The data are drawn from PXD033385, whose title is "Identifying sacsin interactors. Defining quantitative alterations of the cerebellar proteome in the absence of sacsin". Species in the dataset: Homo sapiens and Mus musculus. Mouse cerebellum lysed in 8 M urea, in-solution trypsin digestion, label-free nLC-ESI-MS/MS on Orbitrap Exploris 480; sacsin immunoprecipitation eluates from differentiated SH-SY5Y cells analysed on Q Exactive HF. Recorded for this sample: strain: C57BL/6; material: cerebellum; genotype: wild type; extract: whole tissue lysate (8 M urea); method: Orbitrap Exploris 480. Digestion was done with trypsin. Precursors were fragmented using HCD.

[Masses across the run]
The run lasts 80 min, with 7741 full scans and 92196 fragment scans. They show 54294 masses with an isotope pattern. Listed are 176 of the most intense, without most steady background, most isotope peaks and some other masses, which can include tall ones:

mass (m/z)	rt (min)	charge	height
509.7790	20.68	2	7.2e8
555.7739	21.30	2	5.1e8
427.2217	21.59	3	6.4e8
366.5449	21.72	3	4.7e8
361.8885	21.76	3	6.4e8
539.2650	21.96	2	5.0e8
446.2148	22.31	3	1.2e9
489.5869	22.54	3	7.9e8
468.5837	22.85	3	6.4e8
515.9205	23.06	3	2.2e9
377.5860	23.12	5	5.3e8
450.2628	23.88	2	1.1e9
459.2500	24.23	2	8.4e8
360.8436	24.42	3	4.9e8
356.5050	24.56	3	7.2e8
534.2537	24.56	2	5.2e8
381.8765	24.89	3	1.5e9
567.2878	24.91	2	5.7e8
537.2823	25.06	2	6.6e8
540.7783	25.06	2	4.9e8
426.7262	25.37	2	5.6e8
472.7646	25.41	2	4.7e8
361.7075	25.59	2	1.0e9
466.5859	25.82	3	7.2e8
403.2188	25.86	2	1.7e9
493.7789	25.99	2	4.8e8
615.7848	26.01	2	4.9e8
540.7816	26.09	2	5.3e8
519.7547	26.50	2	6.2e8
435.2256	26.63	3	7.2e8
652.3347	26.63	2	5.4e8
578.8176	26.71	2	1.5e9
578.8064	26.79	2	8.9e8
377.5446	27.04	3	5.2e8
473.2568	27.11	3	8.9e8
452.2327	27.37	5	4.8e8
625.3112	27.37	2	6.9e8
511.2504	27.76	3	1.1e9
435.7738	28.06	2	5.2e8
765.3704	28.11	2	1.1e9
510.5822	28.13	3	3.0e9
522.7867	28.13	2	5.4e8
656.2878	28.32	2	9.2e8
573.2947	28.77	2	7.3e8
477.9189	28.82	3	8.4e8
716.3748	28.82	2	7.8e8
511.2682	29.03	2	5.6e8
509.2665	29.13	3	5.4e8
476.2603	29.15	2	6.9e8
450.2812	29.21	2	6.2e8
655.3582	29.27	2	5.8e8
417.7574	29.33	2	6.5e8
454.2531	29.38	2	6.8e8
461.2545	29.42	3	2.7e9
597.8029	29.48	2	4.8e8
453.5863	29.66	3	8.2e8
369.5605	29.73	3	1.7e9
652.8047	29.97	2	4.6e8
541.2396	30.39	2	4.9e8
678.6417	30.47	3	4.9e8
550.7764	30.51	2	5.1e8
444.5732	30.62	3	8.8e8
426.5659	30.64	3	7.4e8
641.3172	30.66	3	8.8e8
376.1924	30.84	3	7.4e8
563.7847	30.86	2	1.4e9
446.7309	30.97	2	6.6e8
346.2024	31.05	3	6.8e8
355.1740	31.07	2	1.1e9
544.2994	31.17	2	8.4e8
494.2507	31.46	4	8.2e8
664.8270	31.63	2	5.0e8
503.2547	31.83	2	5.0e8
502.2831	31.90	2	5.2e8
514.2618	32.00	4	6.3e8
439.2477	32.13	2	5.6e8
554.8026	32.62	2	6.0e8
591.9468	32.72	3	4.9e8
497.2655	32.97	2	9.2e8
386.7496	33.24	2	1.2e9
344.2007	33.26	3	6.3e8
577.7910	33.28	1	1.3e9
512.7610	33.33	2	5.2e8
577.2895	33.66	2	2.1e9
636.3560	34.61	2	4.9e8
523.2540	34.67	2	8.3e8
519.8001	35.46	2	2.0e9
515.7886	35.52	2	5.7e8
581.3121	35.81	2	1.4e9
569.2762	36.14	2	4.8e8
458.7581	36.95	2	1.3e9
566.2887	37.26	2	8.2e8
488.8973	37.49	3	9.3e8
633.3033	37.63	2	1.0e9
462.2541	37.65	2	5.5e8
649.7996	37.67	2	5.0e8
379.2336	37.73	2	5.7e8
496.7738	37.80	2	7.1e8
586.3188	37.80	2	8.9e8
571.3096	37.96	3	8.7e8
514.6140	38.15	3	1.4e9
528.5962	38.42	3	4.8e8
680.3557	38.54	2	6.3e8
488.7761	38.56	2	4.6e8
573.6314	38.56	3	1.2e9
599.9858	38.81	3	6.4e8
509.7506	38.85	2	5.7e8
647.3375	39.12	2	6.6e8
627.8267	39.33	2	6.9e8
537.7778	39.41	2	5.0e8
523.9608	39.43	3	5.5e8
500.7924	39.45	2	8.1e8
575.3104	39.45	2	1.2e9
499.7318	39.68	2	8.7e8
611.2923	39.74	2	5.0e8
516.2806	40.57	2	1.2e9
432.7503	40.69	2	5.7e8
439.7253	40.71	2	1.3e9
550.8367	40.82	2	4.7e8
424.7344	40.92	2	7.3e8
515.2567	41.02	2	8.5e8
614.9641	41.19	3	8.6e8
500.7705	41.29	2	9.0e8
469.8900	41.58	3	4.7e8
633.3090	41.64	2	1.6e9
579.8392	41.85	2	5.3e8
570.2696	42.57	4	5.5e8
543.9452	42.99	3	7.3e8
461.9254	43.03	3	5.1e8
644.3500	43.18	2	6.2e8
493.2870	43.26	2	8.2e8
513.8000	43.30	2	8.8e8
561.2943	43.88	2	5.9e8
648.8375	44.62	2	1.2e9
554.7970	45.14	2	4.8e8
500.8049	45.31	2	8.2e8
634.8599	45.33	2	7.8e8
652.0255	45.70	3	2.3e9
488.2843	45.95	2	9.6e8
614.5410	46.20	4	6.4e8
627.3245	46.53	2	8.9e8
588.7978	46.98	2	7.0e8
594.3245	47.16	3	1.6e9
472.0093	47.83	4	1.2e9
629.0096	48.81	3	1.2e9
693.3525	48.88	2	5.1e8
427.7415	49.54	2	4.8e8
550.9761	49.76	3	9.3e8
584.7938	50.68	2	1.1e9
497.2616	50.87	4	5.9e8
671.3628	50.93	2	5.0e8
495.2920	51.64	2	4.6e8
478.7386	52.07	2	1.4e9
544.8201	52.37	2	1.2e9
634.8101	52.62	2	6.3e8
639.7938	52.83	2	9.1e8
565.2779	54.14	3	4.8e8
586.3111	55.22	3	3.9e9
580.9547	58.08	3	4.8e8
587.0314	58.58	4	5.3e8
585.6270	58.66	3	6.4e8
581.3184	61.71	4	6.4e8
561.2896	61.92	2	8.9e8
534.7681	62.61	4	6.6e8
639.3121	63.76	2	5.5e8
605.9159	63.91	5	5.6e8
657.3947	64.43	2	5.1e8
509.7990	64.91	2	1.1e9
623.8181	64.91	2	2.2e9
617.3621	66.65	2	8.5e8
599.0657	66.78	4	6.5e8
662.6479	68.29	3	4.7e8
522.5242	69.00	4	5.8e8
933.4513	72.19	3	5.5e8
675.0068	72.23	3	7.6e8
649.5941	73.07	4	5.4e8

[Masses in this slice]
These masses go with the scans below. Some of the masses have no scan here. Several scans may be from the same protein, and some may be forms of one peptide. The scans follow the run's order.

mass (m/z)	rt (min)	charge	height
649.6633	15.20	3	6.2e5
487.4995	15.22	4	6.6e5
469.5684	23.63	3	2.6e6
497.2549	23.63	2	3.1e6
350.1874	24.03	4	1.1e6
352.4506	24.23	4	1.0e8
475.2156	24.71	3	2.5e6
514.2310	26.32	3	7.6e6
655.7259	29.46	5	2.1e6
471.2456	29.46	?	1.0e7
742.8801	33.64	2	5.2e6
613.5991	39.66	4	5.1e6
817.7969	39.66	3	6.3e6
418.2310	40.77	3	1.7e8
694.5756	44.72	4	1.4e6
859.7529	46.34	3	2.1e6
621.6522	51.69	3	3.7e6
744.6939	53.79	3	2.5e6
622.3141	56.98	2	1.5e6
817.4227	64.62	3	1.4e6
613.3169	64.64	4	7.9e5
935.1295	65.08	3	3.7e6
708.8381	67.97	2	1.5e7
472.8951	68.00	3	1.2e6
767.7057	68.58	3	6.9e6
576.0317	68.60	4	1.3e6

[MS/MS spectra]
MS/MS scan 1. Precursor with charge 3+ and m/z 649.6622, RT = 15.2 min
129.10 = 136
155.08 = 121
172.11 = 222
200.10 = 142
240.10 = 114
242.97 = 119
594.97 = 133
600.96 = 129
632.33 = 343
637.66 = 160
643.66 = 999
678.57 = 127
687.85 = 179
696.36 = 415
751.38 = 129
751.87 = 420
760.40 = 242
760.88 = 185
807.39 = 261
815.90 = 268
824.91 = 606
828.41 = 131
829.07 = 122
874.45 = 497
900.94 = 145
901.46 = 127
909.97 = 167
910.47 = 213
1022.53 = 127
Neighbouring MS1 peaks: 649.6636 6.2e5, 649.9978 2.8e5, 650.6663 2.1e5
Leading candidate: QAVEQQIQSHRETHQK
Conf.: 99%
Source protein: Kinesin-1 heavy chain (Kif5b, Q61768)
Assignments:
| m/z | ion |
|---|---|
| 1022.53 | y8 |
| 632.33 | y10++ +IQ |
| 696.36 | y11++ +Q |
| 760.40 | y12++ +Q |
| 824.91 | y13++ +E |
| 874.45 | y14++ +V |
| 909.97 | y15++ +A |
| 200.10 | b2 +QA |
| 900.94 | b15++ |
| 129.10 | y1-H2O |
| 687.85 | y11-NH3++ |
| 751.38 | y12-H2O++ |
| 751.87 | y12-NH3++ |
| 815.90 | y13-H2O++ |
| 901.46 | y15-NH3++ |
| 828.41 | b14-NH3++ |
| 172.11 | a2 |
| 643.66 | parent-H2O+++ |

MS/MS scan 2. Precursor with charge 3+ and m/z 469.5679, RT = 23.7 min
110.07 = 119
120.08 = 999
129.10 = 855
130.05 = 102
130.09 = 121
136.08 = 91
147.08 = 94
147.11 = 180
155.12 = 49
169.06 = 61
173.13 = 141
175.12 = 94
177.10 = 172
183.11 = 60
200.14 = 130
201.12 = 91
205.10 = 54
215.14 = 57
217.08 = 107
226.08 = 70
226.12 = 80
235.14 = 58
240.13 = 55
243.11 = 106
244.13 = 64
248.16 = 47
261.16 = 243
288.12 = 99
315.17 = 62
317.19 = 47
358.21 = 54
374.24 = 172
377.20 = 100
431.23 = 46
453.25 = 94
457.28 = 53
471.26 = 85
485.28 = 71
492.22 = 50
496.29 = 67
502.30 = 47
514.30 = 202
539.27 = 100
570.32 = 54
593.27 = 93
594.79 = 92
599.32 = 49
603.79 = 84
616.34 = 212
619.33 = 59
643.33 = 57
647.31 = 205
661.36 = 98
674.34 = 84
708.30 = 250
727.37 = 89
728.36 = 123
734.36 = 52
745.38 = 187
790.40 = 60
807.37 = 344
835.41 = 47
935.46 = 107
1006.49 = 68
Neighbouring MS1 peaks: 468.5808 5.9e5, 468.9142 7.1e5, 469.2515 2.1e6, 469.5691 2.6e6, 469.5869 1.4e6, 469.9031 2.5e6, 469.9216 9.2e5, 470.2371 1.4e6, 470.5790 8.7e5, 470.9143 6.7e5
Leading candidate: LSEAAKVN[+0.9840]TDAMR
Conf.: 99%
Source protein: Neurofilament heavy polypeptide (Nefh, P19246)
Assignments:
| m/z | ion |
|---|---|
| 175.12 | y1 +R |
| 377.20 | y3 +AM |
| 492.22 | y4 +D |
| 593.27 | y5 +T |
| 708.30 | y6 +N[+0.9840] |
| 807.37 | y7 +V |
| 935.46 | y8 +K |
| 1006.49 | y9 +A |
| 539.27 | y10++ +A |
| 603.79 | y11++ +E |
| 647.31 | y12++ +S |
| 201.12 | b2 +LS |
| 594.79 | y11-H2O++ |
| 183.11 | b2-H2O |
| 173.13 | a2 |
| 288.12 | int SEA |

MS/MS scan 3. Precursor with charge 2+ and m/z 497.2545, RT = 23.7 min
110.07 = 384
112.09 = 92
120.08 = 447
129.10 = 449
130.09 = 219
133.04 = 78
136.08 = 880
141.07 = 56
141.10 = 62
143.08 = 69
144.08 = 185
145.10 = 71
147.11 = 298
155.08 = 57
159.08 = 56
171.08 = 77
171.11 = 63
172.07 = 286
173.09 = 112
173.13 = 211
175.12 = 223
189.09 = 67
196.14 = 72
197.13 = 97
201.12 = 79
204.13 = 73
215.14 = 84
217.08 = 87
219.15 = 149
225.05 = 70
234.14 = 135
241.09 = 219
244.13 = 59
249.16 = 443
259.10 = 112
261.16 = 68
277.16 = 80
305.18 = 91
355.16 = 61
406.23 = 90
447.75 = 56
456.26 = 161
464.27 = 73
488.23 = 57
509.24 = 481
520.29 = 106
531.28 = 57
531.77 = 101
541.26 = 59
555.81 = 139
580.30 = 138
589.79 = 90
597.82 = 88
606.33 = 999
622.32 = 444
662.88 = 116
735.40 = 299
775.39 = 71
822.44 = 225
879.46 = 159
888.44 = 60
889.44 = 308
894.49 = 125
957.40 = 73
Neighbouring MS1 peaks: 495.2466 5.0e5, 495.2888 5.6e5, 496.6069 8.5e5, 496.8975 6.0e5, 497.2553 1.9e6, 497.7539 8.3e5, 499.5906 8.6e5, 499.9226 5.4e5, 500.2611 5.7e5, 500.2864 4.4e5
Leading candidate: NGSLICTASK
Conf.: 99%
Source protein: Coronin-1C (Coro1c, Q9WUM4)
Assignments:
| m/z | ion |
|---|---|
| 147.11 | y1 +K |
| 234.14 | y2 +S |
| 305.18 | y3 +A |
| 406.23 | y4 +T |
| 509.24 | y5 +C |
| 622.32 | y6 +I |
| 735.40 | y7 +L |
| 822.44 | y8 +S |
| 879.46 | y9 +G |
| 172.07 | b2 +NG |
| 259.10 | b3 +S |
| 129.10 | y1-H2O |
| 130.09 | y1-NH3 |
| 241.09 | b3-H2O |
| 355.16 | b4-NH3 |
| 144.08 | a2 |

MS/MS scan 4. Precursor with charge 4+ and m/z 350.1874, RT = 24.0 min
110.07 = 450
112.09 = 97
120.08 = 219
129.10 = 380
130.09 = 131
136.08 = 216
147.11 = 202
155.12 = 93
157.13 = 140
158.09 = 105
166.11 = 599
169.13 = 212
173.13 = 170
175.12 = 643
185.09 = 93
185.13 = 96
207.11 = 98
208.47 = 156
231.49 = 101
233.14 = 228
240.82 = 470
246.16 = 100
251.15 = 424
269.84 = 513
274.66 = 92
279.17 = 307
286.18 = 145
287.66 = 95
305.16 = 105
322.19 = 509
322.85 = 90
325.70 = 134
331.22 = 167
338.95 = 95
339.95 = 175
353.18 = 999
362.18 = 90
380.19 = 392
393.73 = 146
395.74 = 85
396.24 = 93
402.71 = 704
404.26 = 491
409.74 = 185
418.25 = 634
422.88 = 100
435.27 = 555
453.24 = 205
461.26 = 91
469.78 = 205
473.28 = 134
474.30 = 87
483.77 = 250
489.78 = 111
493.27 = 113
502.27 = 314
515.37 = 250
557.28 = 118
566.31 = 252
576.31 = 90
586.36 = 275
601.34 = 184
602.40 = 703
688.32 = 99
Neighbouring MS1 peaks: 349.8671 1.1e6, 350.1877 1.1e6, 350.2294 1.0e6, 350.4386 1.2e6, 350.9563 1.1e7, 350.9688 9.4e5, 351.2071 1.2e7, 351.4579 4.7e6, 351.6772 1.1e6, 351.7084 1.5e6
Leading candidate: LHELTVMQDRR
Conf.: 99%
Source protein: Kinesin-1 heavy chain (Kif5b, Q61768)
Assignments:
| m/z | ion |
|---|---|
| 175.12 | y1 +R |
| 331.22 | y2 +R |
| 166.11 | y2++ |
| 287.66 | y4++ +QD |
| 353.18 | y5++ +M |
| 402.71 | y6++ +V |
| 453.24 | y7++ +T |
| 251.15 | b2 +LH |
| 380.19 | b3 +E |
| 158.09 | y1-NH3 |
| 557.28 | y4-NH3 |
| 688.32 | y5-NH3 |
| 233.14 | b2-H2O |
| 362.18 | b3-H2O |
| 576.31 | b5-H2O |
| 110.07 | immonium H |
| 112.09 | immonium R-NH3 |

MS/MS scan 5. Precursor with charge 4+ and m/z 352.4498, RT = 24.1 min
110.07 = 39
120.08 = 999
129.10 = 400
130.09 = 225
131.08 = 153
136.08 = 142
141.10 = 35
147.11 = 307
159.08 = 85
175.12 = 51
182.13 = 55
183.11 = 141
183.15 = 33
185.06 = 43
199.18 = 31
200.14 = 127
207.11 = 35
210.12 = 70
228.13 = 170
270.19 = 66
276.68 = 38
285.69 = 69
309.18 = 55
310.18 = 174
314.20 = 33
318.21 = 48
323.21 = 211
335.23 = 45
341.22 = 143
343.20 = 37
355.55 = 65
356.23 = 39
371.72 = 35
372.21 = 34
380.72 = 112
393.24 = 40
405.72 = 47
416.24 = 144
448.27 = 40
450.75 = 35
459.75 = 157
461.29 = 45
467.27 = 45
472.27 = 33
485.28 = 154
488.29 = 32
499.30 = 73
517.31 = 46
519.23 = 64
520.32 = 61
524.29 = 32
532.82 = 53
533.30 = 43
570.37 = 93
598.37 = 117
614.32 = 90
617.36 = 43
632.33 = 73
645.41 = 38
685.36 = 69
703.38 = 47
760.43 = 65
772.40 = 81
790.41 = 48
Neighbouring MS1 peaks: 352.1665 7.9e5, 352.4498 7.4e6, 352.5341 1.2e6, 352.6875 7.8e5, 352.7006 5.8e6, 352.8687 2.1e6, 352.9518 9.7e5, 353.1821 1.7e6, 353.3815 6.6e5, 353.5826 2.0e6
Leading candidate: DNIYRKPPIYK
Conf.: 95%
Source protein: Actin-binding LIM protein 2 (Ablim2, Q8BL65)
Assignments:
| m/z | ion |
|---|---|
| 147.11 | y1 +K |
| 310.18 | y2 +Y |
| 520.32 | y4 +PI |
| 617.36 | y5 +P |
| 309.18 | y5++ |
| 532.82 | y8++ +YRK |
| 355.55 | y8+++ |
| 393.24 | y9+++ +I |
| 129.10 | y1-H2O |
| 130.09 | y1-NH3 |
| 323.21 | int KPP |
| 448.27 | int YRK |
| 136.08 | immonium Y |
Probable second peptide in the scan: QVLFSADDRVKK [z=4] - b2 228.13, b3 341.22, b4 488.29, y5 645.41, y6 760.43

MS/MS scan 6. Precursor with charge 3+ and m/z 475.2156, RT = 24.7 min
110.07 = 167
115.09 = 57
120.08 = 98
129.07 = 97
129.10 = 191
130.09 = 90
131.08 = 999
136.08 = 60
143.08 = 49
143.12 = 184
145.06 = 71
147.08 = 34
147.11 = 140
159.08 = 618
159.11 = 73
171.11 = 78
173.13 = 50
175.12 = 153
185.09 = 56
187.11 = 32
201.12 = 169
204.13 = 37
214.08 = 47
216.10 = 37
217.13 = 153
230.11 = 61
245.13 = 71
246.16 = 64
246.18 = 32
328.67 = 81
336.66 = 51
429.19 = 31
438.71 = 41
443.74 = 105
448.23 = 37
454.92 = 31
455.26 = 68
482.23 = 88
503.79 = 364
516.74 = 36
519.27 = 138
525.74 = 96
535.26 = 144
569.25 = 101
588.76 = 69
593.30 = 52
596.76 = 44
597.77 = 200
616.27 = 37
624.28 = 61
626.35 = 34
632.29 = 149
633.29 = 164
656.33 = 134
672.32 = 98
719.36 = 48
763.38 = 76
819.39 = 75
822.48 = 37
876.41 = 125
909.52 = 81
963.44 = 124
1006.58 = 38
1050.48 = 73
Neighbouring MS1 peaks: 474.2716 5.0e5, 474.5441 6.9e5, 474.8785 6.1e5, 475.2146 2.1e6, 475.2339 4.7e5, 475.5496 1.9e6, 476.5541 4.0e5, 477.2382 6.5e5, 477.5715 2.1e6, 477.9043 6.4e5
Leading candidate: SAAGSSSGFHSW[+15.9949]AR
Conf.: 70%
Source protein: Neurofilament heavy polypeptide (Nefh, P19246), if the peptide is right
Assignments:
| m/z | ion |
|---|---|
| 175.12 | y1 +R |
| 246.16 | y2 +A |
| 448.23 | y3 +W[+15.9949] |
| 535.26 | y4 +S |
| 672.32 | y5 +H |
| 336.66 | y5++ |
| 819.39 | y6 +F |
| 876.41 | y7 +G |
| 438.71 | y7++ |
| 963.44 | y8 +S |
| 482.23 | y8++ |
| 1050.48 | y9 +S |
| 525.74 | y9++ |
| 569.25 | y10++ +S |
| 597.77 | y11++ +G |
| 633.29 | y12++ +A |
| 159.08 | b2 +SA |
| 230.11 | b3 +A |
| 516.74 | y9-H2O++ |
| 588.76 | y11-H2O++ |
| 624.28 | y12-H2O++ |
| 131.08 | a2 |
| 115.09 | int AA-CO |
| 129.07 | int AG |
| 143.08 | int AA |
| 145.06 | int GS |
| 216.10 | int AGS |
| 429.19 | int SGFH |
| 110.07 | immonium H |
| 120.08 | immonium F |

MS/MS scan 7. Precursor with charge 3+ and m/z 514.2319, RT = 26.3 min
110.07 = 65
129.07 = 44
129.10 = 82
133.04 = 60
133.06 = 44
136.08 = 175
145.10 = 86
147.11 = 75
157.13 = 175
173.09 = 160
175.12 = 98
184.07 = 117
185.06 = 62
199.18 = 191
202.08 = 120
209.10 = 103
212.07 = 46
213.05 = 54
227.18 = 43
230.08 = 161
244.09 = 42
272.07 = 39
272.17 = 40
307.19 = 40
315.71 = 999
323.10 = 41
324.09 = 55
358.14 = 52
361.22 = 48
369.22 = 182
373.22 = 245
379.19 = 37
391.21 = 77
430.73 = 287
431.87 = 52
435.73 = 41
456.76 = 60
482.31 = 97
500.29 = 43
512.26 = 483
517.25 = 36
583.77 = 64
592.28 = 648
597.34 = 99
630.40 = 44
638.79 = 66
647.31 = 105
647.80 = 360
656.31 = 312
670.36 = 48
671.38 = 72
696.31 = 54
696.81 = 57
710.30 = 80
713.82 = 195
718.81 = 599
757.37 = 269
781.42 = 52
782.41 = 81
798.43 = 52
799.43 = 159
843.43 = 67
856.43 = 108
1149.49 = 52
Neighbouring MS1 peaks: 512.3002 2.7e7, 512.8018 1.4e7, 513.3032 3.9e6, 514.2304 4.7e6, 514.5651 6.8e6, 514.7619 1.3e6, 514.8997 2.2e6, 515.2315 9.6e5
Leading candidate: NDQC[+57.0215]YDDIRVSR
Conf.: 99%
Source protein: Coronin-1C (Coro1c, Q9WUM4)
Assignments:
| m/z | ion |
|---|---|
| 175.12 | y1 +R |
| 361.22 | y3 +VS |
| 630.40 | y5 +IR |
| 315.71 | y5++ |
| 373.22 | y6++ +D |
| 430.73 | y7++ +D |
| 512.26 | y8++ +Y |
| 592.28 | y9++ +C[+57.0215] |
| 656.31 | y10++ +Q |
| 713.82 | y11++ +D |
| 230.08 | b2 +ND |
| 358.14 | b3 +Q |
| 500.29 | y4-NH3 |
| 307.19 | y5-NH3++ |
| 843.43 | y7-NH3 |
| 583.77 | y9-NH3++ |
| 647.31 | y10-H2O++ |
| 647.80 | y10-NH3++ |
| 212.07 | b2-H2O |
| 213.05 | b2-NH3 |
| 202.08 | a2 |
| 244.09 | int DQ |
| 133.04 | immonium C(cam) |
| 136.08 | immonium Y |
Probable second peptide in the scan: TAVC[+57.0215]DIPPR [z=2] - b2 173.09, y3 369.22, y4 482.31, y6 757.37, y7 856.43

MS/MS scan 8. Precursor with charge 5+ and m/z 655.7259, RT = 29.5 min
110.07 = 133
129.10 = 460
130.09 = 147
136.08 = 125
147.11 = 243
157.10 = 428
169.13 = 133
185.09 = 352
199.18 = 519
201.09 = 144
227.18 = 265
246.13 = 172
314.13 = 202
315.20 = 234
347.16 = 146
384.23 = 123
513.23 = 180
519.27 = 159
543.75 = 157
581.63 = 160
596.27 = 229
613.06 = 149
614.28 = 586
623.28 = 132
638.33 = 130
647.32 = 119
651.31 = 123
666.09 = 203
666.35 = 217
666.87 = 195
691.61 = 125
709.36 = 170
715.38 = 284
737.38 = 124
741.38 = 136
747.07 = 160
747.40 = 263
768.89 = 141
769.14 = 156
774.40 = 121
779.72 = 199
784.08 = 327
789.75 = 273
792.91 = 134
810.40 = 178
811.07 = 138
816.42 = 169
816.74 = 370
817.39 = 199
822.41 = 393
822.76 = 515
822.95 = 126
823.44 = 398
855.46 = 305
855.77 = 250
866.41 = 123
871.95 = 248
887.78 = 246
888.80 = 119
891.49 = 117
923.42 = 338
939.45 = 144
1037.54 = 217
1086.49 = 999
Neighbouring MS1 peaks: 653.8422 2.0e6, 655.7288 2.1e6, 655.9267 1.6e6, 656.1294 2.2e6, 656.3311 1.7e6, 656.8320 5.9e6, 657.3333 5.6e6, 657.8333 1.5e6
Leading candidate: SPEAQTPVQEEAKHPTDIRPPEQVKS[+79.9663]PAK
Conf.: 85%
Source protein: Neurofilament heavy polypeptide (Nefh, P19246)
Assignments:
| m/z | ion |
|---|---|
| 147.11 | y1 +K |
| 315.20 | y3 +PA |
| 709.36 | y6 +VKS[+79.9663] |
| 715.38 | y12++ |
| 871.95 | y15++ +PTD |
| 581.63 | y15+++ |
| 779.72 | y20+++ |
| 822.41 | y21+++ +Q |
| 887.78 | y23+++ +PV |
| 185.09 | b2 +SP |
| 314.13 | b3 +E |
| 513.23 | b5 +AQ |
| 614.28 | b6 +T |
| 810.40 | b8 +PV |
| 923.42 | b17++ |
| 129.10 | y1-H2O |
| 130.09 | y1-NH3 |
| 384.23 | y4-H3PO4 |
| 822.95 | y15-H3PO4++ |
| 891.49 | y16-H3PO4++ |
| 596.27 | b6-H2O |
| 157.10 | a2 |
| 110.07 | immonium H |

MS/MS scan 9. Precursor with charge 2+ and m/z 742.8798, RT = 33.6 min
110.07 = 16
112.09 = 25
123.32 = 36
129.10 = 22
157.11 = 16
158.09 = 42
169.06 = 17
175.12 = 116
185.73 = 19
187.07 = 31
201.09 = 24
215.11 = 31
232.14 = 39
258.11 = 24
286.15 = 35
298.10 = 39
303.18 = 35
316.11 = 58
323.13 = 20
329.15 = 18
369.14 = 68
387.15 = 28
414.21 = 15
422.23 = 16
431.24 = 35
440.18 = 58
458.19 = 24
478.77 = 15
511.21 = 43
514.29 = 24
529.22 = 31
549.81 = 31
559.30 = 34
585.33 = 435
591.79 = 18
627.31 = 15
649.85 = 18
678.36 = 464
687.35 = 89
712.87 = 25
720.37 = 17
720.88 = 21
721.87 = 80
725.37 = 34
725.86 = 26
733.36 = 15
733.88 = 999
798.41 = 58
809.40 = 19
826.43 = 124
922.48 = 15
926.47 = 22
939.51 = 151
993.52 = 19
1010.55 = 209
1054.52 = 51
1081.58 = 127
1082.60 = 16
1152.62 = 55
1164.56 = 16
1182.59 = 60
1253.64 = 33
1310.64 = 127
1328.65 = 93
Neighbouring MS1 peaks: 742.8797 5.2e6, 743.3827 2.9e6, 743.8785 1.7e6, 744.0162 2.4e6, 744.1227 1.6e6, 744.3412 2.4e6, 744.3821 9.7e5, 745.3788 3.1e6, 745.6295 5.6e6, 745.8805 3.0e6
Leading candidate: EGEAAALRQQQAGR
Conf.: 99%
Source protein: Neurofilament heavy polypeptide (Nefh, P19246)
Assignments:
| m/z | ion |
|---|---|
| 175.12 | y1 +R |
| 232.14 | y2 +G |
| 303.18 | y3 +A |
| 431.24 | y4 +Q |
| 559.30 | y5 +Q |
| 687.35 | y6 +Q |
| 422.23 | y7++ +R |
| 478.77 | y8++ +L |
| 514.29 | y9++ +A |
| 549.81 | y10++ +A |
| 585.33 | y11++ +A |
| 649.85 | y12++ +E |
| 678.36 | y13++ +G |
| 187.07 | b2 +EG |
| 316.11 | b3 +E |
| 387.15 | b4 +A |
| 458.19 | b5 +A |
| 529.22 | b6 +A |
| 798.41 | b8 +LR |
| 926.47 | b9 +Q |
| 1054.52 | b10 +Q |
| 1182.59 | b11 +Q |
| 591.79 | b11++ |
| 627.31 | b12++ +A |
| 1310.64 | b13 +G |
| 157.11 | y1-H2O |
| 158.09 | y1-NH3 |
| 215.11 | y2-NH3 |
| 286.15 | y3-NH3 |
| 414.21 | y4-NH3 |
| 826.43 | y7-NH3 |
| 939.51 | y8-NH3 |
| 1010.55 | y9-NH3 |
| 1081.58 | y10-NH3 |
| 1152.62 | y11-NH3 |
| 169.06 | b2-H2O |
| 298.10 | b3-H2O |
| 369.14 | b4-H2O |
| 440.18 | b5-H2O |
| 511.21 | b6-H2O |
| 1164.56 | b11-H2O |
| 733.88 | parent-H2O++ |
| 201.09 | int EA |
| 258.11 | int GEA |
| 329.15 | int GEAA |
| 112.09 | immonium R-NH3 |

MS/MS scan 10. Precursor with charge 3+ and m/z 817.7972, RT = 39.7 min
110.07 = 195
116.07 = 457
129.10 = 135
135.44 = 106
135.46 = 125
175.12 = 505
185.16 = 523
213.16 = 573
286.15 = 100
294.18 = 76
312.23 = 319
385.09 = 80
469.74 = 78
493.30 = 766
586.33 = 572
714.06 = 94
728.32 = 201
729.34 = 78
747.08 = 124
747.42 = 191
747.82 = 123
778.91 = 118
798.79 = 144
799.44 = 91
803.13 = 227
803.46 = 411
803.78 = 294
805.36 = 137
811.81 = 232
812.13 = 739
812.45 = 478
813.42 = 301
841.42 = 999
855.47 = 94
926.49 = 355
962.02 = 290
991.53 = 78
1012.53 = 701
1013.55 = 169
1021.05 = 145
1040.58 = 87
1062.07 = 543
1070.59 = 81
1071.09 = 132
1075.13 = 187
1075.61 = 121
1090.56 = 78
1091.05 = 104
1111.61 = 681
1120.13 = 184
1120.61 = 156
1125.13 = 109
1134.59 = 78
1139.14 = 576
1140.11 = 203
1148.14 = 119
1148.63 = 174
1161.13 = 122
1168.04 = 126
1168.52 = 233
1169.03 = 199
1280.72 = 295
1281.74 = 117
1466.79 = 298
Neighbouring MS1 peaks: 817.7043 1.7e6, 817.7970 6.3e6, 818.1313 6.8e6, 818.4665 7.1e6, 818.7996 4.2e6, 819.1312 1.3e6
Leading candidate: IVVVTAGVRQQEGESRLNLVQR
Conf.: 90%
Source protein: L-lactate dehydrogenase B chain (Ldhb, P16125)
Assignments:
| m/z | ion |
|---|---|
| 175.12 | y1 +R |
| 493.30 | y8++ |
| 586.33 | y10++ +GE |
| 778.91 | y13++ +QQE |
| 1021.05 | y18++ |
| 1070.59 | y19++ +V |
| 714.06 | y19+++ |
| 1120.13 | y20++ +V |
| 747.08 | y20+++ |
| 213.16 | b2 +IV |
| 312.23 | b3 +V |
| 1280.72 | b12 |
| 1466.79 | b14 +GE |
| 855.47 | b16++ +SR |
| 1139.14 | b21++ |
| 286.15 | y2-NH3 |
| 926.49 | y16-NH3++ |
| 962.02 | y17-NH3++ |
| 1012.53 | y18-NH3++ |
| 1062.07 | y19-NH3++ |
| 1111.61 | y20-NH3++ |
| 1161.13 | y21-NH3++ |
| 185.16 | a2 |
| 811.81 | parent-H2O+++ |
| 812.13 | parent-NH3+++ |
| 747.42 | y20+++ M+1 |
| 1071.09 | y19++ M+1 |

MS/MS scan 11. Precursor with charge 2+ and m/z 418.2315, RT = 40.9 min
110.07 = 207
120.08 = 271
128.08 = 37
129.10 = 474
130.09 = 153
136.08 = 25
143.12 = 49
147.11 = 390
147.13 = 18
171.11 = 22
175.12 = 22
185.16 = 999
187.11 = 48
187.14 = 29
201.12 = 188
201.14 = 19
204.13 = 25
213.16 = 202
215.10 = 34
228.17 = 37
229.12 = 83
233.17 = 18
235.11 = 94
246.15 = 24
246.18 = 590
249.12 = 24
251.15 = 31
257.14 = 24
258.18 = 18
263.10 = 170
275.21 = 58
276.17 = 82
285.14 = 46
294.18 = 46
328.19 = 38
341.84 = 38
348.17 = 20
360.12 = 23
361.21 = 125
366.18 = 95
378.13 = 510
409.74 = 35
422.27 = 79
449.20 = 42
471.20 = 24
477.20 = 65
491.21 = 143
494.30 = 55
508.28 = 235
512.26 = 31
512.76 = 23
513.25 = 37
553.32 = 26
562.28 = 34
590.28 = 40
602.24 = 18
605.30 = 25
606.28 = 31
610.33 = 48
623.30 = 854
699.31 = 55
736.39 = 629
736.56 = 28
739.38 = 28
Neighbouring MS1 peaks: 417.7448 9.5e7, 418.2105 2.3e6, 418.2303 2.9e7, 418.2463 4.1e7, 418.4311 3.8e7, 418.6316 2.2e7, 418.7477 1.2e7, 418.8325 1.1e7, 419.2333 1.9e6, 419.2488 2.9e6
Leading candidate: VLDFDVK
Conf.: 99%
Source protein: E3 ubiquitin-protein ligase HUWE1 (Huwe1, Q7TMY8)
Assignments:
| m/z | ion |
|---|---|
| 147.11 | y1 +K |
| 246.18 | y2 +V |
| 361.21 | y3 +D |
| 508.28 | y4 +F |
| 623.30 | y5 +D |
| 736.39 | y6 +L |
| 213.16 | b2 +VL |
| 328.19 | b3 +D |
| 590.28 | b5 +FD |
| 129.10 | y1-H2O |
| 130.09 | y1-NH3 |
| 228.17 | y2-H2O |
| 606.28 | y5-NH3 |
| 185.16 | a2 |
| 562.28 | a5 |
| 187.11 | int DV-CO |
| 215.10 | int DV |
| 235.11 | int DF-CO |
| 263.10 | int DF |
| 378.13 | int DFD |
| 477.20 | int DFDV |
| 491.21 | int LDFD |
| 120.08 | immonium F |
Probable second peptide in the scan: DLHFEGMFKK [z=3] - b2 229.12, y2 275.21, b3 366.18, y3 422.27, b4 513.25, y4 553.32, y5 610.33, b6 699.31, y6 739.38

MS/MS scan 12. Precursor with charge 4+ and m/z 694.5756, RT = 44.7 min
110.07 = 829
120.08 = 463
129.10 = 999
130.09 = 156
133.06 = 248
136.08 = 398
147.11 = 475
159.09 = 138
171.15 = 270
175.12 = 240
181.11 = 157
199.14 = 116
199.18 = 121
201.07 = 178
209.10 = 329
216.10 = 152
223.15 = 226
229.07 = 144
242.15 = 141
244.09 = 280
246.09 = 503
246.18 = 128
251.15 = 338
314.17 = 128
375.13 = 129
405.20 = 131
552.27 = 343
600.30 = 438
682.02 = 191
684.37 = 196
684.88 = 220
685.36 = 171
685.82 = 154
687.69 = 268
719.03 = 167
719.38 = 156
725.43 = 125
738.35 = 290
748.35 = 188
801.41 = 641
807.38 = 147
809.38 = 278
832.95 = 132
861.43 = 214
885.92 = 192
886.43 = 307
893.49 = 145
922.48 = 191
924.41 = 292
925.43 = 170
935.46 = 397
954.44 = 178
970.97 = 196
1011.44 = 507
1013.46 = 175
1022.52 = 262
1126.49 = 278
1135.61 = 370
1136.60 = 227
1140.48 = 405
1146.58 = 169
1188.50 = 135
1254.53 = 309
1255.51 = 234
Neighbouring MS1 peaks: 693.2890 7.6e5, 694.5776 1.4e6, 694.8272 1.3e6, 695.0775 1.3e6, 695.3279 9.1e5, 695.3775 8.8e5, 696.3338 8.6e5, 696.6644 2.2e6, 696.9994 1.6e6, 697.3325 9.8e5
Leading candidate: DQDNMQAELNRLQAENDASKEEVK
Conf.: 60%
Source protein: Kinesin-1 heavy chain (Kif5b, Q61768), if the peptide is right
Assignments:
| m/z | ion |
|---|---|
| 147.11 | y1 +K |
| 246.18 | y2 +V |
| 922.48 | y16++ |
| 1022.52 | y18++ +AE |
| 682.02 | y18+++ |
| 244.09 | b2 +DQ |
| 129.10 | y1-H2O |
| 130.09 | y1-NH3 |
| 216.10 | a2 |

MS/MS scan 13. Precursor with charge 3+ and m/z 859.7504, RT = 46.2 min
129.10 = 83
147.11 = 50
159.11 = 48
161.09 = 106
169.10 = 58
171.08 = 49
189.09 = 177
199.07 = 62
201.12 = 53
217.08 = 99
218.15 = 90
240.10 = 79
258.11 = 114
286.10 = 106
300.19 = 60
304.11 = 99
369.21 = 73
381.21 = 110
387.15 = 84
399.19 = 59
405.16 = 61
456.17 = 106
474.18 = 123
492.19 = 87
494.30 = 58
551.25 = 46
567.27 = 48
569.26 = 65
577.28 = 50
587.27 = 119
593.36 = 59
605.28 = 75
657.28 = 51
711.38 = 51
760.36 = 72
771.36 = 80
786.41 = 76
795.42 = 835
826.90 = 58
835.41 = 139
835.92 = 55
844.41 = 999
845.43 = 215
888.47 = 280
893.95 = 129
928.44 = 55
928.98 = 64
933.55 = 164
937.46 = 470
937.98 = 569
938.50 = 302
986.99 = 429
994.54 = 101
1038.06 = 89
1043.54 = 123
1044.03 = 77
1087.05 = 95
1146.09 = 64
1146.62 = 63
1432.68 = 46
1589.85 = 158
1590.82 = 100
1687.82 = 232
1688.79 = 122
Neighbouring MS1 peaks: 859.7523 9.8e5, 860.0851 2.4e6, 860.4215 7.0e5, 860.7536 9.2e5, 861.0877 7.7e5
Leading candidate: TSSESIVSVPASSTSGS[+79.9663]PSRVIYAK
Conf.: 75%
Could also be: TSSESIVSVPASSTS[+79.9663]GSPSRVIYAK (prob. 15%)
The doubt is over which residue is modified.
Source protein: Actin-binding LIM protein 2 (Ablim2, Q8BL65)
Assignments, taking the likeliest candidate:
| m/z | ion |
|---|---|
| 147.11 | y1 +K |
| 218.15 | y2 +A |
| 381.21 | y3 +Y |
| 494.30 | y4 +I |
| 593.36 | y5 +V |
| 933.55 | y8 +PSR |
| 1432.68 | y13 |
| 760.36 | y14++ +S |
| 1687.82 | y16 +PA |
| 844.41 | y16++ |
| 893.95 | y17++ +V |
| 937.46 | y18++ +S |
| 986.99 | y19++ +V |
| 1043.54 | y20++ +I |
| 1087.05 | y21++ +S |
| 189.09 | b2 +TS |
| 405.16 | b4 +SE |
| 492.19 | b5 +S |
| 605.28 | b6 +I |
| 129.10 | y1-H2O |
| 201.12 | y2-NH3 |
| 1146.62 | y11-H3PO4 |
| 711.38 | y14-H3PO4++ |
| 1589.85 | y16-H3PO4 |
| 795.42 | y16-H3PO4++ |
| 835.41 | y16-H2O++ |
| 888.47 | y18-H3PO4++ |
| 928.44 | y18-H2O++ |
| 994.54 | y20-H3PO4++ |
| 1038.06 | y21-H3PO4++ |
| 1146.09 | y23-H3PO4++ |
| 171.08 | b2-H2O |
| 258.11 | b3-H2O |
| 387.15 | b4-H2O |
| 474.18 | b5-H2O |
| 587.27 | b6-H2O |
| 161.09 | a2 |
| 577.28 | a6 |
| 169.10 | int PA |
| 199.07 | int SE-H2O |
| 217.08 | int SE |
| 286.10 | int SSE-H2O |
| 300.19 | int SIV |
| 304.11 | int SSE |

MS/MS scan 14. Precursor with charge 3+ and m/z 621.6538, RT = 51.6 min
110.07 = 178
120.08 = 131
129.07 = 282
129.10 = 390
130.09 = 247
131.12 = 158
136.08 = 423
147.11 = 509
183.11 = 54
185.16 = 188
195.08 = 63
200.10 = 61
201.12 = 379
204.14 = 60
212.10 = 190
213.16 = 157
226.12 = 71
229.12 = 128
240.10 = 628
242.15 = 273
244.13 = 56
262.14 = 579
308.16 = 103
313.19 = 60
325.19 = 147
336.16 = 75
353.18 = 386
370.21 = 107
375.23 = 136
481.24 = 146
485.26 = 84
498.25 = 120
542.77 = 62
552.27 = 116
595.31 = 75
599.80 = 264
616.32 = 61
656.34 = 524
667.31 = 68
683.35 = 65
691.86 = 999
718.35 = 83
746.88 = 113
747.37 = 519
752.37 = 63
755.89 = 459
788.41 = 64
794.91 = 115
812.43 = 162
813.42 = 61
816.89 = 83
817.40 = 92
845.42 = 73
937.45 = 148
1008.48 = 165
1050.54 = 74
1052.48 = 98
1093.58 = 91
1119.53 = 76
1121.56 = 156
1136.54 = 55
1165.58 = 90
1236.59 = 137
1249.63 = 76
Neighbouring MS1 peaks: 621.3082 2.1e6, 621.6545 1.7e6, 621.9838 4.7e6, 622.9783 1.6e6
Leading candidate: [-18.0106]-EQLQALNDRFAGYIDK
Conf.: 40%
Source protein: Neurofilament heavy polypeptide (Nefh, P19246), if the peptide is right
Assignments:
| m/z | ion |
|---|---|
| 147.11 | y1 +K |
| 262.14 | y2 +D |
| 375.23 | y3 +I |
| 595.31 | y5 +GY |
| 813.42 | y7 +FA |
| 485.26 | y8++ +R |
| 542.77 | y9++ +D |
| 599.80 | y10++ +N |
| 656.34 | y11++ +L |
| 691.86 | y12++ +A |
| 755.89 | y13++ +Q |
| 812.43 | y14++ +L |
| 240.10 | b2 +[-18.0106]-EQ |
| 353.18 | b3 +L |
| 481.24 | b4 +Q |
| 552.27 | b5 +A |
| 1050.54 | b9 |
| 129.10 | y1-H2O |
| 130.09 | y1-NH3 |
| 244.13 | y2-H2O |
| 746.88 | y13-H2O++ |
| 747.37 | y13-NH3++ |
| 336.16 | b3-NH3 |
| 212.10 | a2 |
| 325.19 | a3 |
| 129.07 | int AG |
| 200.10 | int QA |
| 201.12 | int ID-CO |
| 229.12 | int ID |
| 242.15 | int QL |
| 313.19 | int LQA |
| 370.21 | int QLQ |
| 120.08 | immonium F |
| 136.08 | immonium Y |

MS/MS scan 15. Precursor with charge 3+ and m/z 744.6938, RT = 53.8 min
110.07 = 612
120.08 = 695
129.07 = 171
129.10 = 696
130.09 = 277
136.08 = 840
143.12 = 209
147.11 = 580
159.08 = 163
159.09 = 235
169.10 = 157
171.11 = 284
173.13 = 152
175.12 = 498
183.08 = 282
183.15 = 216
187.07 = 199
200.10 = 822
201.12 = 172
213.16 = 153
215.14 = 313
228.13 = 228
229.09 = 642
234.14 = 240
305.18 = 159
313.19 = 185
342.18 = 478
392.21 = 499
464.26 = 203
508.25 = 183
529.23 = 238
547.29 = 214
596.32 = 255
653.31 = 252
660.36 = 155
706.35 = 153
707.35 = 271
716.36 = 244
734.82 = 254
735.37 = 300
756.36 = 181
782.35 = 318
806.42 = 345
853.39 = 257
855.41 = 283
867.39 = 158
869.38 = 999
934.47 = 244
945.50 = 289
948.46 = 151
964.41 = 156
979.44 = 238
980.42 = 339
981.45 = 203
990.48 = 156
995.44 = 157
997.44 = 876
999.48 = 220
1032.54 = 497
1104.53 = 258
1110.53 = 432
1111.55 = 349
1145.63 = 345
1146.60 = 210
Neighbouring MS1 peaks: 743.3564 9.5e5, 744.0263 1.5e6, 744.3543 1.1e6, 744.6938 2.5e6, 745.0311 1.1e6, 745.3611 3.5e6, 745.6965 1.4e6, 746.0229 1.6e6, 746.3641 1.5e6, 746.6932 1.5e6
Leading candidate: AQLEGHAVQSTLQSEEW[+15.9949]FR
Conf.: 70%
Source protein: Neurofilament heavy polypeptide (Nefh, P19246), if the peptide is right
Assignments:
| m/z | ion |
|---|---|
| 175.12 | y1 +R |
| 653.31 | y4 +EW[+15.9949]F |
| 782.35 | y5 +E |
| 869.38 | y6 +S |
| 997.44 | y7 +Q |
| 1110.53 | y8 +L |
| 200.10 | b2 +AQ |
| 313.19 | b3 +L |
| 707.35 | b7 |
| 806.42 | b8 +V |
| 934.47 | b9 +Q |
| 979.44 | y7-H2O |
| 980.42 | y7-NH3 |
| 183.08 | b2-NH3 |
| 1104.53 | b11-H2O |
| 110.07 | immonium H |
| 120.08 | immonium F |
| 159.09 | immonium W |

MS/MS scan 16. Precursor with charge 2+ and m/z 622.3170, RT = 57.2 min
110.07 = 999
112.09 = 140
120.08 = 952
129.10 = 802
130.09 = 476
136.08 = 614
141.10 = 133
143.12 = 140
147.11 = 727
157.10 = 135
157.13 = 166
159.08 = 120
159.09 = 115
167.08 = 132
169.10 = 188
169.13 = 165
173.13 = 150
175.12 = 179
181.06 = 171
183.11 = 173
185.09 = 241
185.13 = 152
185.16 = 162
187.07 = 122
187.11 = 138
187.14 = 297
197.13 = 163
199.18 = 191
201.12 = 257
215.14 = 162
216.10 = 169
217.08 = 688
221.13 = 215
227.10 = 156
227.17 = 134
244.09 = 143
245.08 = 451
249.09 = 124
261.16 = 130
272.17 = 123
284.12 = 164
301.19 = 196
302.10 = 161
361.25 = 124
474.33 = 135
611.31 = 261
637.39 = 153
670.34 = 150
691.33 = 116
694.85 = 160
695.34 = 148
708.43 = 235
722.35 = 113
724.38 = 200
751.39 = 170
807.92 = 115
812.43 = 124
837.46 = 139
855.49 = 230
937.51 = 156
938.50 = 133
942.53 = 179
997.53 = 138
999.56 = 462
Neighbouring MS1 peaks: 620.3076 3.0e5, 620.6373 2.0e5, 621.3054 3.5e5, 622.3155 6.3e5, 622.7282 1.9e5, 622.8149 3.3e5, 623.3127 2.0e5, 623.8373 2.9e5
Leading candidate: DEGSFAYLTIK
Conf.: 90%
Source protein: Damage-control phosphatase ARMT1 (Armt1, A6H630)
Assignments:
| m/z | ion |
|---|---|
| 147.11 | y1 +K |
| 361.25 | y3 +TI |
| 474.33 | y4 +L |
| 637.39 | y5 +Y |
| 708.43 | y6 +A |
| 855.49 | y7 +F |
| 942.53 | y8 +S |
| 999.56 | y9 +G |
| 245.08 | b2 +DE |
| 302.10 | b3 +G |
| 129.10 | y1-H2O |
| 130.09 | y1-NH3 |
| 217.08 | a2 |
| 120.08 | immonium F |
| 136.08 | immonium Y |

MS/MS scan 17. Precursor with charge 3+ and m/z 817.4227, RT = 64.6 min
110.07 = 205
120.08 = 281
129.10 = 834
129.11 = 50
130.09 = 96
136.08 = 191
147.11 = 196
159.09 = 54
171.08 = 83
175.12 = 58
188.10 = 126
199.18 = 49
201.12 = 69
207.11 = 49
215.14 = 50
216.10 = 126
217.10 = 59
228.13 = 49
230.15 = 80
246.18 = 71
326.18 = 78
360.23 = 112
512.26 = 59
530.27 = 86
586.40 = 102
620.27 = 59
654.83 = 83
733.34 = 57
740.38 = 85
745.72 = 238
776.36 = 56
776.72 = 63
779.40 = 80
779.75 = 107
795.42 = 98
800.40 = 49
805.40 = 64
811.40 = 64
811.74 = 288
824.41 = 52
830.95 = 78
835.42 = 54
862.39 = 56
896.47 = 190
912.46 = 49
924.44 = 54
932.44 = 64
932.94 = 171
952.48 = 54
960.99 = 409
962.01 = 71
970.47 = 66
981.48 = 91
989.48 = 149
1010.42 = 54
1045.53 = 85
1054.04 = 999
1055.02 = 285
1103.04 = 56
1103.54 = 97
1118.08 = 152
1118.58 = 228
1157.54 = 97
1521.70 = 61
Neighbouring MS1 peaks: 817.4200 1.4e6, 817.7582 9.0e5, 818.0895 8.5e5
Leading candidate: NTKWEMAAQLREYQDLLNVK
Conf.: 99%
Source protein: Neurofilament heavy polypeptide (Nefh, P19246)
Assignments:
| m/z | ion |
|---|---|
| 147.11 | y1 +K |
| 246.18 | y2 +V |
| 360.23 | y3 +N |
| 586.40 | y5 +LL |
| 830.95 | y14++ |
| 896.47 | y15++ +M |
| 960.99 | y16++ +E |
| 1054.04 | y17++ +W |
| 1118.08 | y18++ +K |
| 745.72 | y18+++ |
| 216.10 | b2 +NT |
| 530.27 | b4 +KW |
| 932.44 | b8 |
| 811.40 | b13++ |
| 932.94 | b15++ +QD |
| 989.48 | b16++ +L |
| 1103.04 | b18++ +LN |
| 129.10 | y1-H2O |
| 130.09 | y1-NH3 |
| 952.48 | y16-NH3++ |
| 1045.53 | y17-NH3++ |
| 326.18 | b3-H2O |
| 512.26 | b4-H2O |
| 924.44 | b15-NH3++ |
| 188.10 | a2 |
| 811.74 | parent-NH3+++ |
| 228.13 | int LN |
| 230.15 | int TK |
| 129.11 | immonium R |
| 136.08 | immonium Y |
| 159.09 | immonium W |
| 1103.54 | b18++ M+1 |

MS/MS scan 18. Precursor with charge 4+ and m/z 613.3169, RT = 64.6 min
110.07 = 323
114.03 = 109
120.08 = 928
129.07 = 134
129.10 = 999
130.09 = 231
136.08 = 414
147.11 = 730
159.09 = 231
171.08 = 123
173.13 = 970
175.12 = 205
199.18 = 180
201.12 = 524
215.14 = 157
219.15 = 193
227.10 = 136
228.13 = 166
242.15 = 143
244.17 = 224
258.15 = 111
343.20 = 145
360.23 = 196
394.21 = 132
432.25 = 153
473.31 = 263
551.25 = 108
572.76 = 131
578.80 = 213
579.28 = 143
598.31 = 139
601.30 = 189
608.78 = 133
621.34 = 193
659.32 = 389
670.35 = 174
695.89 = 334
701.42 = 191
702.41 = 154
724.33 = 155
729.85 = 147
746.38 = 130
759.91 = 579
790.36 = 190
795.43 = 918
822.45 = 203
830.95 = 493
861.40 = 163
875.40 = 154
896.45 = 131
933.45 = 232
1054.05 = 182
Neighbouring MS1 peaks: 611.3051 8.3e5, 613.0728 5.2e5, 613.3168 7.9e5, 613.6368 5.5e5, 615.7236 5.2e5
The same neutral mass as scan 17, at another charge and at about the same time. Shared peaks include scan 17's y1, y3, y14++ and y17++.
Leading candidate: NTKWEMAAQLREYQDLLNVK
Conf.: 99%
Source protein: Neurofilament heavy polypeptide (Nefh, P19246)
Assignments:
| m/z | ion |
|---|---|
| 147.11 | y1 +K |
| 360.23 | y3 +NV |
| 473.31 | y4 +L |
| 701.42 | y6 +DL |
| 695.89 | y11++ |
| 759.91 | y12++ +Q |
| 795.43 | y13++ +A |
| 830.95 | y14++ +A |
| 1054.05 | y17++ +WEM |
| 659.32 | b5 |
| 790.36 | b6 +M |
| 861.40 | b7 +A |
| 729.85 | b12++ |
| 129.10 | y1-H2O |
| 130.09 | y1-NH3 |
| 343.20 | y3-NH3 |
| 822.45 | y14-NH3++ |
| 228.13 | int LN |
| 242.15 | int QL |
| 136.08 | immonium Y |
| 159.09 | immonium W |

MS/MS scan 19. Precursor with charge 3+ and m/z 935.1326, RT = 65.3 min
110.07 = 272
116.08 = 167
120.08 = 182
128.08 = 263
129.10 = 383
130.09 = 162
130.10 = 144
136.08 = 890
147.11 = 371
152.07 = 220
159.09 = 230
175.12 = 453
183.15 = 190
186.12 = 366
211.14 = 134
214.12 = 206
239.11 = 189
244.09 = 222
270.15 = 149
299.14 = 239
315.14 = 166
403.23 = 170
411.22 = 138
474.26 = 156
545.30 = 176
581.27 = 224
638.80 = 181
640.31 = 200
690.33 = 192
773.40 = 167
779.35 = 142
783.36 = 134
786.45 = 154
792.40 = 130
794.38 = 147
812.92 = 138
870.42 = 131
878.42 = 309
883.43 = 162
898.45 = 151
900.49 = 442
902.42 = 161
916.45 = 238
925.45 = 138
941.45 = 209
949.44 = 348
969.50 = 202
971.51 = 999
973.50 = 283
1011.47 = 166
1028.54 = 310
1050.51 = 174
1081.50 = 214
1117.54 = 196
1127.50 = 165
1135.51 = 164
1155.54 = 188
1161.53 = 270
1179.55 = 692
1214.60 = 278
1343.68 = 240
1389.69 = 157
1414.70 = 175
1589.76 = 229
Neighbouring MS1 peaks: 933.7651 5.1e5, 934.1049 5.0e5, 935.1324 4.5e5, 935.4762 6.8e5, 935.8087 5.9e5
Leading candidate: THPEWQVATEPIAEWQNIQAAGAQK
Conf.: 99%
Source protein: Deoxyguanosine kinase, mitochondrial (Dguok, Q9QX60)
Assignments:
| m/z | ion |
|---|---|
| 147.11 | y1 +K |
| 403.23 | y4 +GAQ |
| 474.26 | y5 +A |
| 545.30 | y6 +A |
| 786.45 | y8 +IQ |
| 900.49 | y9 +N |
| 1028.54 | y10 +Q |
| 1343.68 | y12 +EW |
| 1414.70 | y13 +A |
| 812.92 | y15++ +PI |
| 239.11 | b2 +TH |
| 779.35 | b6 |
| 878.42 | b7 +V |
| 949.44 | b8 +A |
| 1050.51 | b9 +T |
| 1179.55 | b10 +E |
| 638.80 | b11++ +P |
| 1389.69 | b12 +I |
| 1589.76 | b14 +AE |
| 129.10 | y1-H2O |
| 130.09 | y1-NH3 |
| 1161.53 | b10-H2O |
| 581.27 | b10-H2O++ |
| 640.31 | int PEWQV |
| 110.07 | immonium H |
| 159.09 | immonium W |

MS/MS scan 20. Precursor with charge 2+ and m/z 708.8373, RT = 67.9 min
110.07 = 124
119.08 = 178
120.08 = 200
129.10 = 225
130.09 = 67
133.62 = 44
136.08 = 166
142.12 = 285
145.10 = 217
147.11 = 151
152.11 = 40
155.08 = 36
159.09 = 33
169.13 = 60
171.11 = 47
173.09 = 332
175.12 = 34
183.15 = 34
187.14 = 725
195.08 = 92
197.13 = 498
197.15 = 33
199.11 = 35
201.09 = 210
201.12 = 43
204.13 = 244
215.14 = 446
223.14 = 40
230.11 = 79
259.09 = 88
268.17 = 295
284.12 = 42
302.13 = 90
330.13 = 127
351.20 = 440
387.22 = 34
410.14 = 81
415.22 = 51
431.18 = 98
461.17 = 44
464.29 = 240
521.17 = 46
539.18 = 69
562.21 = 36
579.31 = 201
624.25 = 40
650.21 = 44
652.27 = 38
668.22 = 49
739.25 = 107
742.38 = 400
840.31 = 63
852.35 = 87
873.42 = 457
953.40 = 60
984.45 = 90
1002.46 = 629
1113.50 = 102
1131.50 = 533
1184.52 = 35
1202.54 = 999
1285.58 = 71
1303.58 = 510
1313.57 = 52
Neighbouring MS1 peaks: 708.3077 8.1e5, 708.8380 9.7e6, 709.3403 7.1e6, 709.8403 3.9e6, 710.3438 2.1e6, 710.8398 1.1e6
Leading candidate: ITAEEMYDIFGK
Conf.: 99%
Source protein: Splicing factor 3B subunit 6 (Sf3b6, P59708)
Assignments:
| m/z | ion |
|---|---|
| 147.11 | y1 +K |
| 204.13 | y2 +G |
| 351.20 | y3 +F |
| 464.29 | y4 +I |
| 579.31 | y5 +D |
| 742.38 | y6 +Y |
| 873.42 | y7 +M |
| 1002.46 | y8 +E |
| 1131.50 | y9 +E |
| 1202.54 | y10 +A |
| 1303.58 | y11 +T |
| 215.14 | b2 +IT |
| 415.22 | b4 +AE |
| 129.10 | y1-H2O |
| 130.09 | y1-NH3 |
| 984.45 | y8-H2O |
| 1113.50 | y9-H2O |
| 1184.52 | y10-H2O |
| 1285.58 | y11-H2O |
| 197.13 | b2-H2O |
| 268.17 | b3-H2O |
| 187.14 | a2 |
| 387.22 | a4 |
| 145.10 | int TA-CO |
| 155.08 | int TA-H2O |
| 173.09 | int TA |
| 201.09 | int AE |
| 259.09 | int EE |
| 284.12 | int TAE-H2O |
| 302.13 | int TAE |
| 330.13 | int AEE |
| 410.14 | int MYD |
| 431.18 | int TAEE |
| 461.17 | int AEEM |
| 539.18 | int EMYD |
| 120.08 | immonium F |
| 136.08 | immonium Y |

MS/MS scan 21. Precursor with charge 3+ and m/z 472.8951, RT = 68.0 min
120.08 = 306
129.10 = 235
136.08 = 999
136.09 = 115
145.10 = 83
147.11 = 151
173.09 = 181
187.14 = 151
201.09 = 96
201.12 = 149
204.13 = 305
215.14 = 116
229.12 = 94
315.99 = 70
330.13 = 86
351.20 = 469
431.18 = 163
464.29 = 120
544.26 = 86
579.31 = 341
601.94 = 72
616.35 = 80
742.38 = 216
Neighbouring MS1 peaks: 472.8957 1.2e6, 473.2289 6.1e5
The same neutral mass as scan 20, in a different charge state and at about the same time. Shared peaks include that scan's b2, y1, y2, y3, y4, y5 and y6.
Leading candidate: ITAEEMYDIFGK
Conf.: 99%
Source protein: Splicing factor 3B subunit 6 (Sf3b6, P59708)
Assignments:
| m/z | ion |
|---|---|
| 147.11 | y1 +K |
| 204.13 | y2 +G |
| 351.20 | y3 +F |
| 464.29 | y4 +I |
| 579.31 | y5 +D |
| 742.38 | y6 +Y |
| 215.14 | b2 +IT |
| 544.26 | b5 +AEE |
| 129.10 | y1-H2O |
| 187.14 | a2 |
| 145.10 | int TA-CO |
| 173.09 | int TA |
| 201.09 | int AE |
| 201.12 | int DI-CO |
| 229.12 | int DI |
| 330.13 | int AEE |
| 431.18 | int TAEE |
| 120.08 | immonium F |
| 136.08 | immonium Y |

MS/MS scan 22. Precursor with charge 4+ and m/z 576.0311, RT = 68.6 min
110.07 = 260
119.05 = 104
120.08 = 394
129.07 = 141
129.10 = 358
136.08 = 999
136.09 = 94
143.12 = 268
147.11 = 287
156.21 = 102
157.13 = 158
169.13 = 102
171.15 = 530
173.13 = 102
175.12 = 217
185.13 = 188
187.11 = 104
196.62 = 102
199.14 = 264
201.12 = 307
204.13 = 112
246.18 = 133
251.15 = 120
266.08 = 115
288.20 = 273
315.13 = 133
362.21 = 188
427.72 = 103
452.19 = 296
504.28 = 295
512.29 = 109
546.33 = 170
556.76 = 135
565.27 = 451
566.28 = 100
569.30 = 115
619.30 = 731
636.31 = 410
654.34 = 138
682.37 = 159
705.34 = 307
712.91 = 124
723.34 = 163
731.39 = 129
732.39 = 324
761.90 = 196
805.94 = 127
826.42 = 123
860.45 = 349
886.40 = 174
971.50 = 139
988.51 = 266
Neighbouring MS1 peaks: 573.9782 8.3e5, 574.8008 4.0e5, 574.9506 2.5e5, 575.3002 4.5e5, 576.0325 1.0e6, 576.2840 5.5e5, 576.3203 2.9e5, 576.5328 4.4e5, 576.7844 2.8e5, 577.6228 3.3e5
Leading candidate: HQADIASYQDAIQQLDSELR
Conf.: 99%
Source protein: Neurofilament heavy polypeptide (Nefh, P19246)
Assignments:
| m/z | ion |
|---|---|
| 175.12 | y1 +R |
| 288.20 | y2 +L |
| 504.28 | y4 +SE |
| 619.30 | y5 +D |
| 732.39 | y6 +L |
| 860.45 | y7 +Q |
| 988.51 | y8 +Q |
| 452.19 | b4 |
| 565.27 | b5 +I |
| 636.31 | b6 +A |
| 723.34 | b7 +S |
| 886.40 | b8 +Y |
| 705.34 | b7-H2O |
| 157.13 | int IA-CO |
| 185.13 | int IA |
| 315.13 | int QAD |
| 110.07 | immonium H |
| 136.08 | immonium Y |

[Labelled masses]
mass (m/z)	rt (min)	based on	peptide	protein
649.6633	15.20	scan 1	QAVEQQIQSHRETHQK	Kif5b
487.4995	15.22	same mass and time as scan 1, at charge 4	QAVEQQIQSHRETHQK	Kif5b
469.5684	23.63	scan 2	LSEAAKVN[+0.9840]TDAMR	Nefh
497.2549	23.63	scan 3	NGSLICTASK	Coro1c
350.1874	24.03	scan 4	LHELTVMQDRR	Kif5b
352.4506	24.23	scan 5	DNIYRKPPIYK	Ablim2
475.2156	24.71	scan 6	SAAGSSSGFHSW[+15.9949]AR (uncertain)	Nefh, if the peptide is right
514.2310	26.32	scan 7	NDQC[+57.0215]YDDIRVSR	Coro1c
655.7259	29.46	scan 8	SPEAQTPVQEEAKHPTDIRPPEQVKS[+79.9663]PAK	Nefh
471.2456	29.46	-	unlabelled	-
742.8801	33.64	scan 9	EGEAAALRQQQAGR	Nefh
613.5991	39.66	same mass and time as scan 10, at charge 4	IVVVTAGVRQQEGESRLNLVQR	Ldhb
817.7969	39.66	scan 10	IVVVTAGVRQQEGESRLNLVQR	Ldhb
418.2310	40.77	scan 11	VLDFDVK	Huwe1
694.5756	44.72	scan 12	DQDNMQAELNRLQAENDASKEEVK (uncertain)	Kif5b, if the peptide is right
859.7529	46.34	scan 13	TSSESIVSVPASSTSGS[+79.9663]PSRVIYAK (site uncertain)	Ablim2
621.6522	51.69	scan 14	[-18.0106]-EQLQALNDRFAGYIDK (only a guess)	Nefh, if the peptide is right
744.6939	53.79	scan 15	AQLEGHAVQSTLQSEEW[+15.9949]FR (uncertain)	Nefh, if the peptide is right
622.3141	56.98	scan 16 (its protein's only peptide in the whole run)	DEGSFAYLTIK	Armt1 (rests on one peptide)
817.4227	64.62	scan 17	NTKWEMAAQLREYQDLLNVK	Nefh
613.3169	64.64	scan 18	NTKWEMAAQLREYQDLLNVK	Nefh
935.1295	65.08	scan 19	THPEWQVATEPIAEWQNIQAAGAQK	Dguok
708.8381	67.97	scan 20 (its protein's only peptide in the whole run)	ITAEEMYDIFGK	Sf3b6 (rests on one peptide)
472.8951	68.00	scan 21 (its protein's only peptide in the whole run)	ITAEEMYDIFGK	Sf3b6 (rests on one peptide)
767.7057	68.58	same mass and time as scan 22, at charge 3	HQADIASYQDAIQQLDSELR	Nefh
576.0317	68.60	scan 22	HQADIASYQDAIQQLDSELR	Nefh

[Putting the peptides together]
- Scans 1 and 4: 2 peptides of Kinesin-1 heavy chain (Kif5b, Q61768). These scans cover residues 699-714 and 765-775 of its 963 residues. Scan 12 may belong here too.
- Scans 2, 8, 9, 17, 18 and 22: 5 peptides of Neurofilament heavy polypeptide (Nefh, P19246). These scans cover residues 124-137, 298-310, 351-390 and 834-862 of its 1090 residues. Scans 6, 14 and 15 may belong here too.
- Scans 3 and 7: 2 peptides of Coronin-1C (Coro1c, Q9WUM4). These scans cover residues 20-31 and 185-194 of its 474 residues.
- Scans 5 and 13: 2 peptides of Actin-binding LIM protein 2 (Ablim2, Q8BL65). These scans cover residues 278-302 and 430-440 of its 612 residues.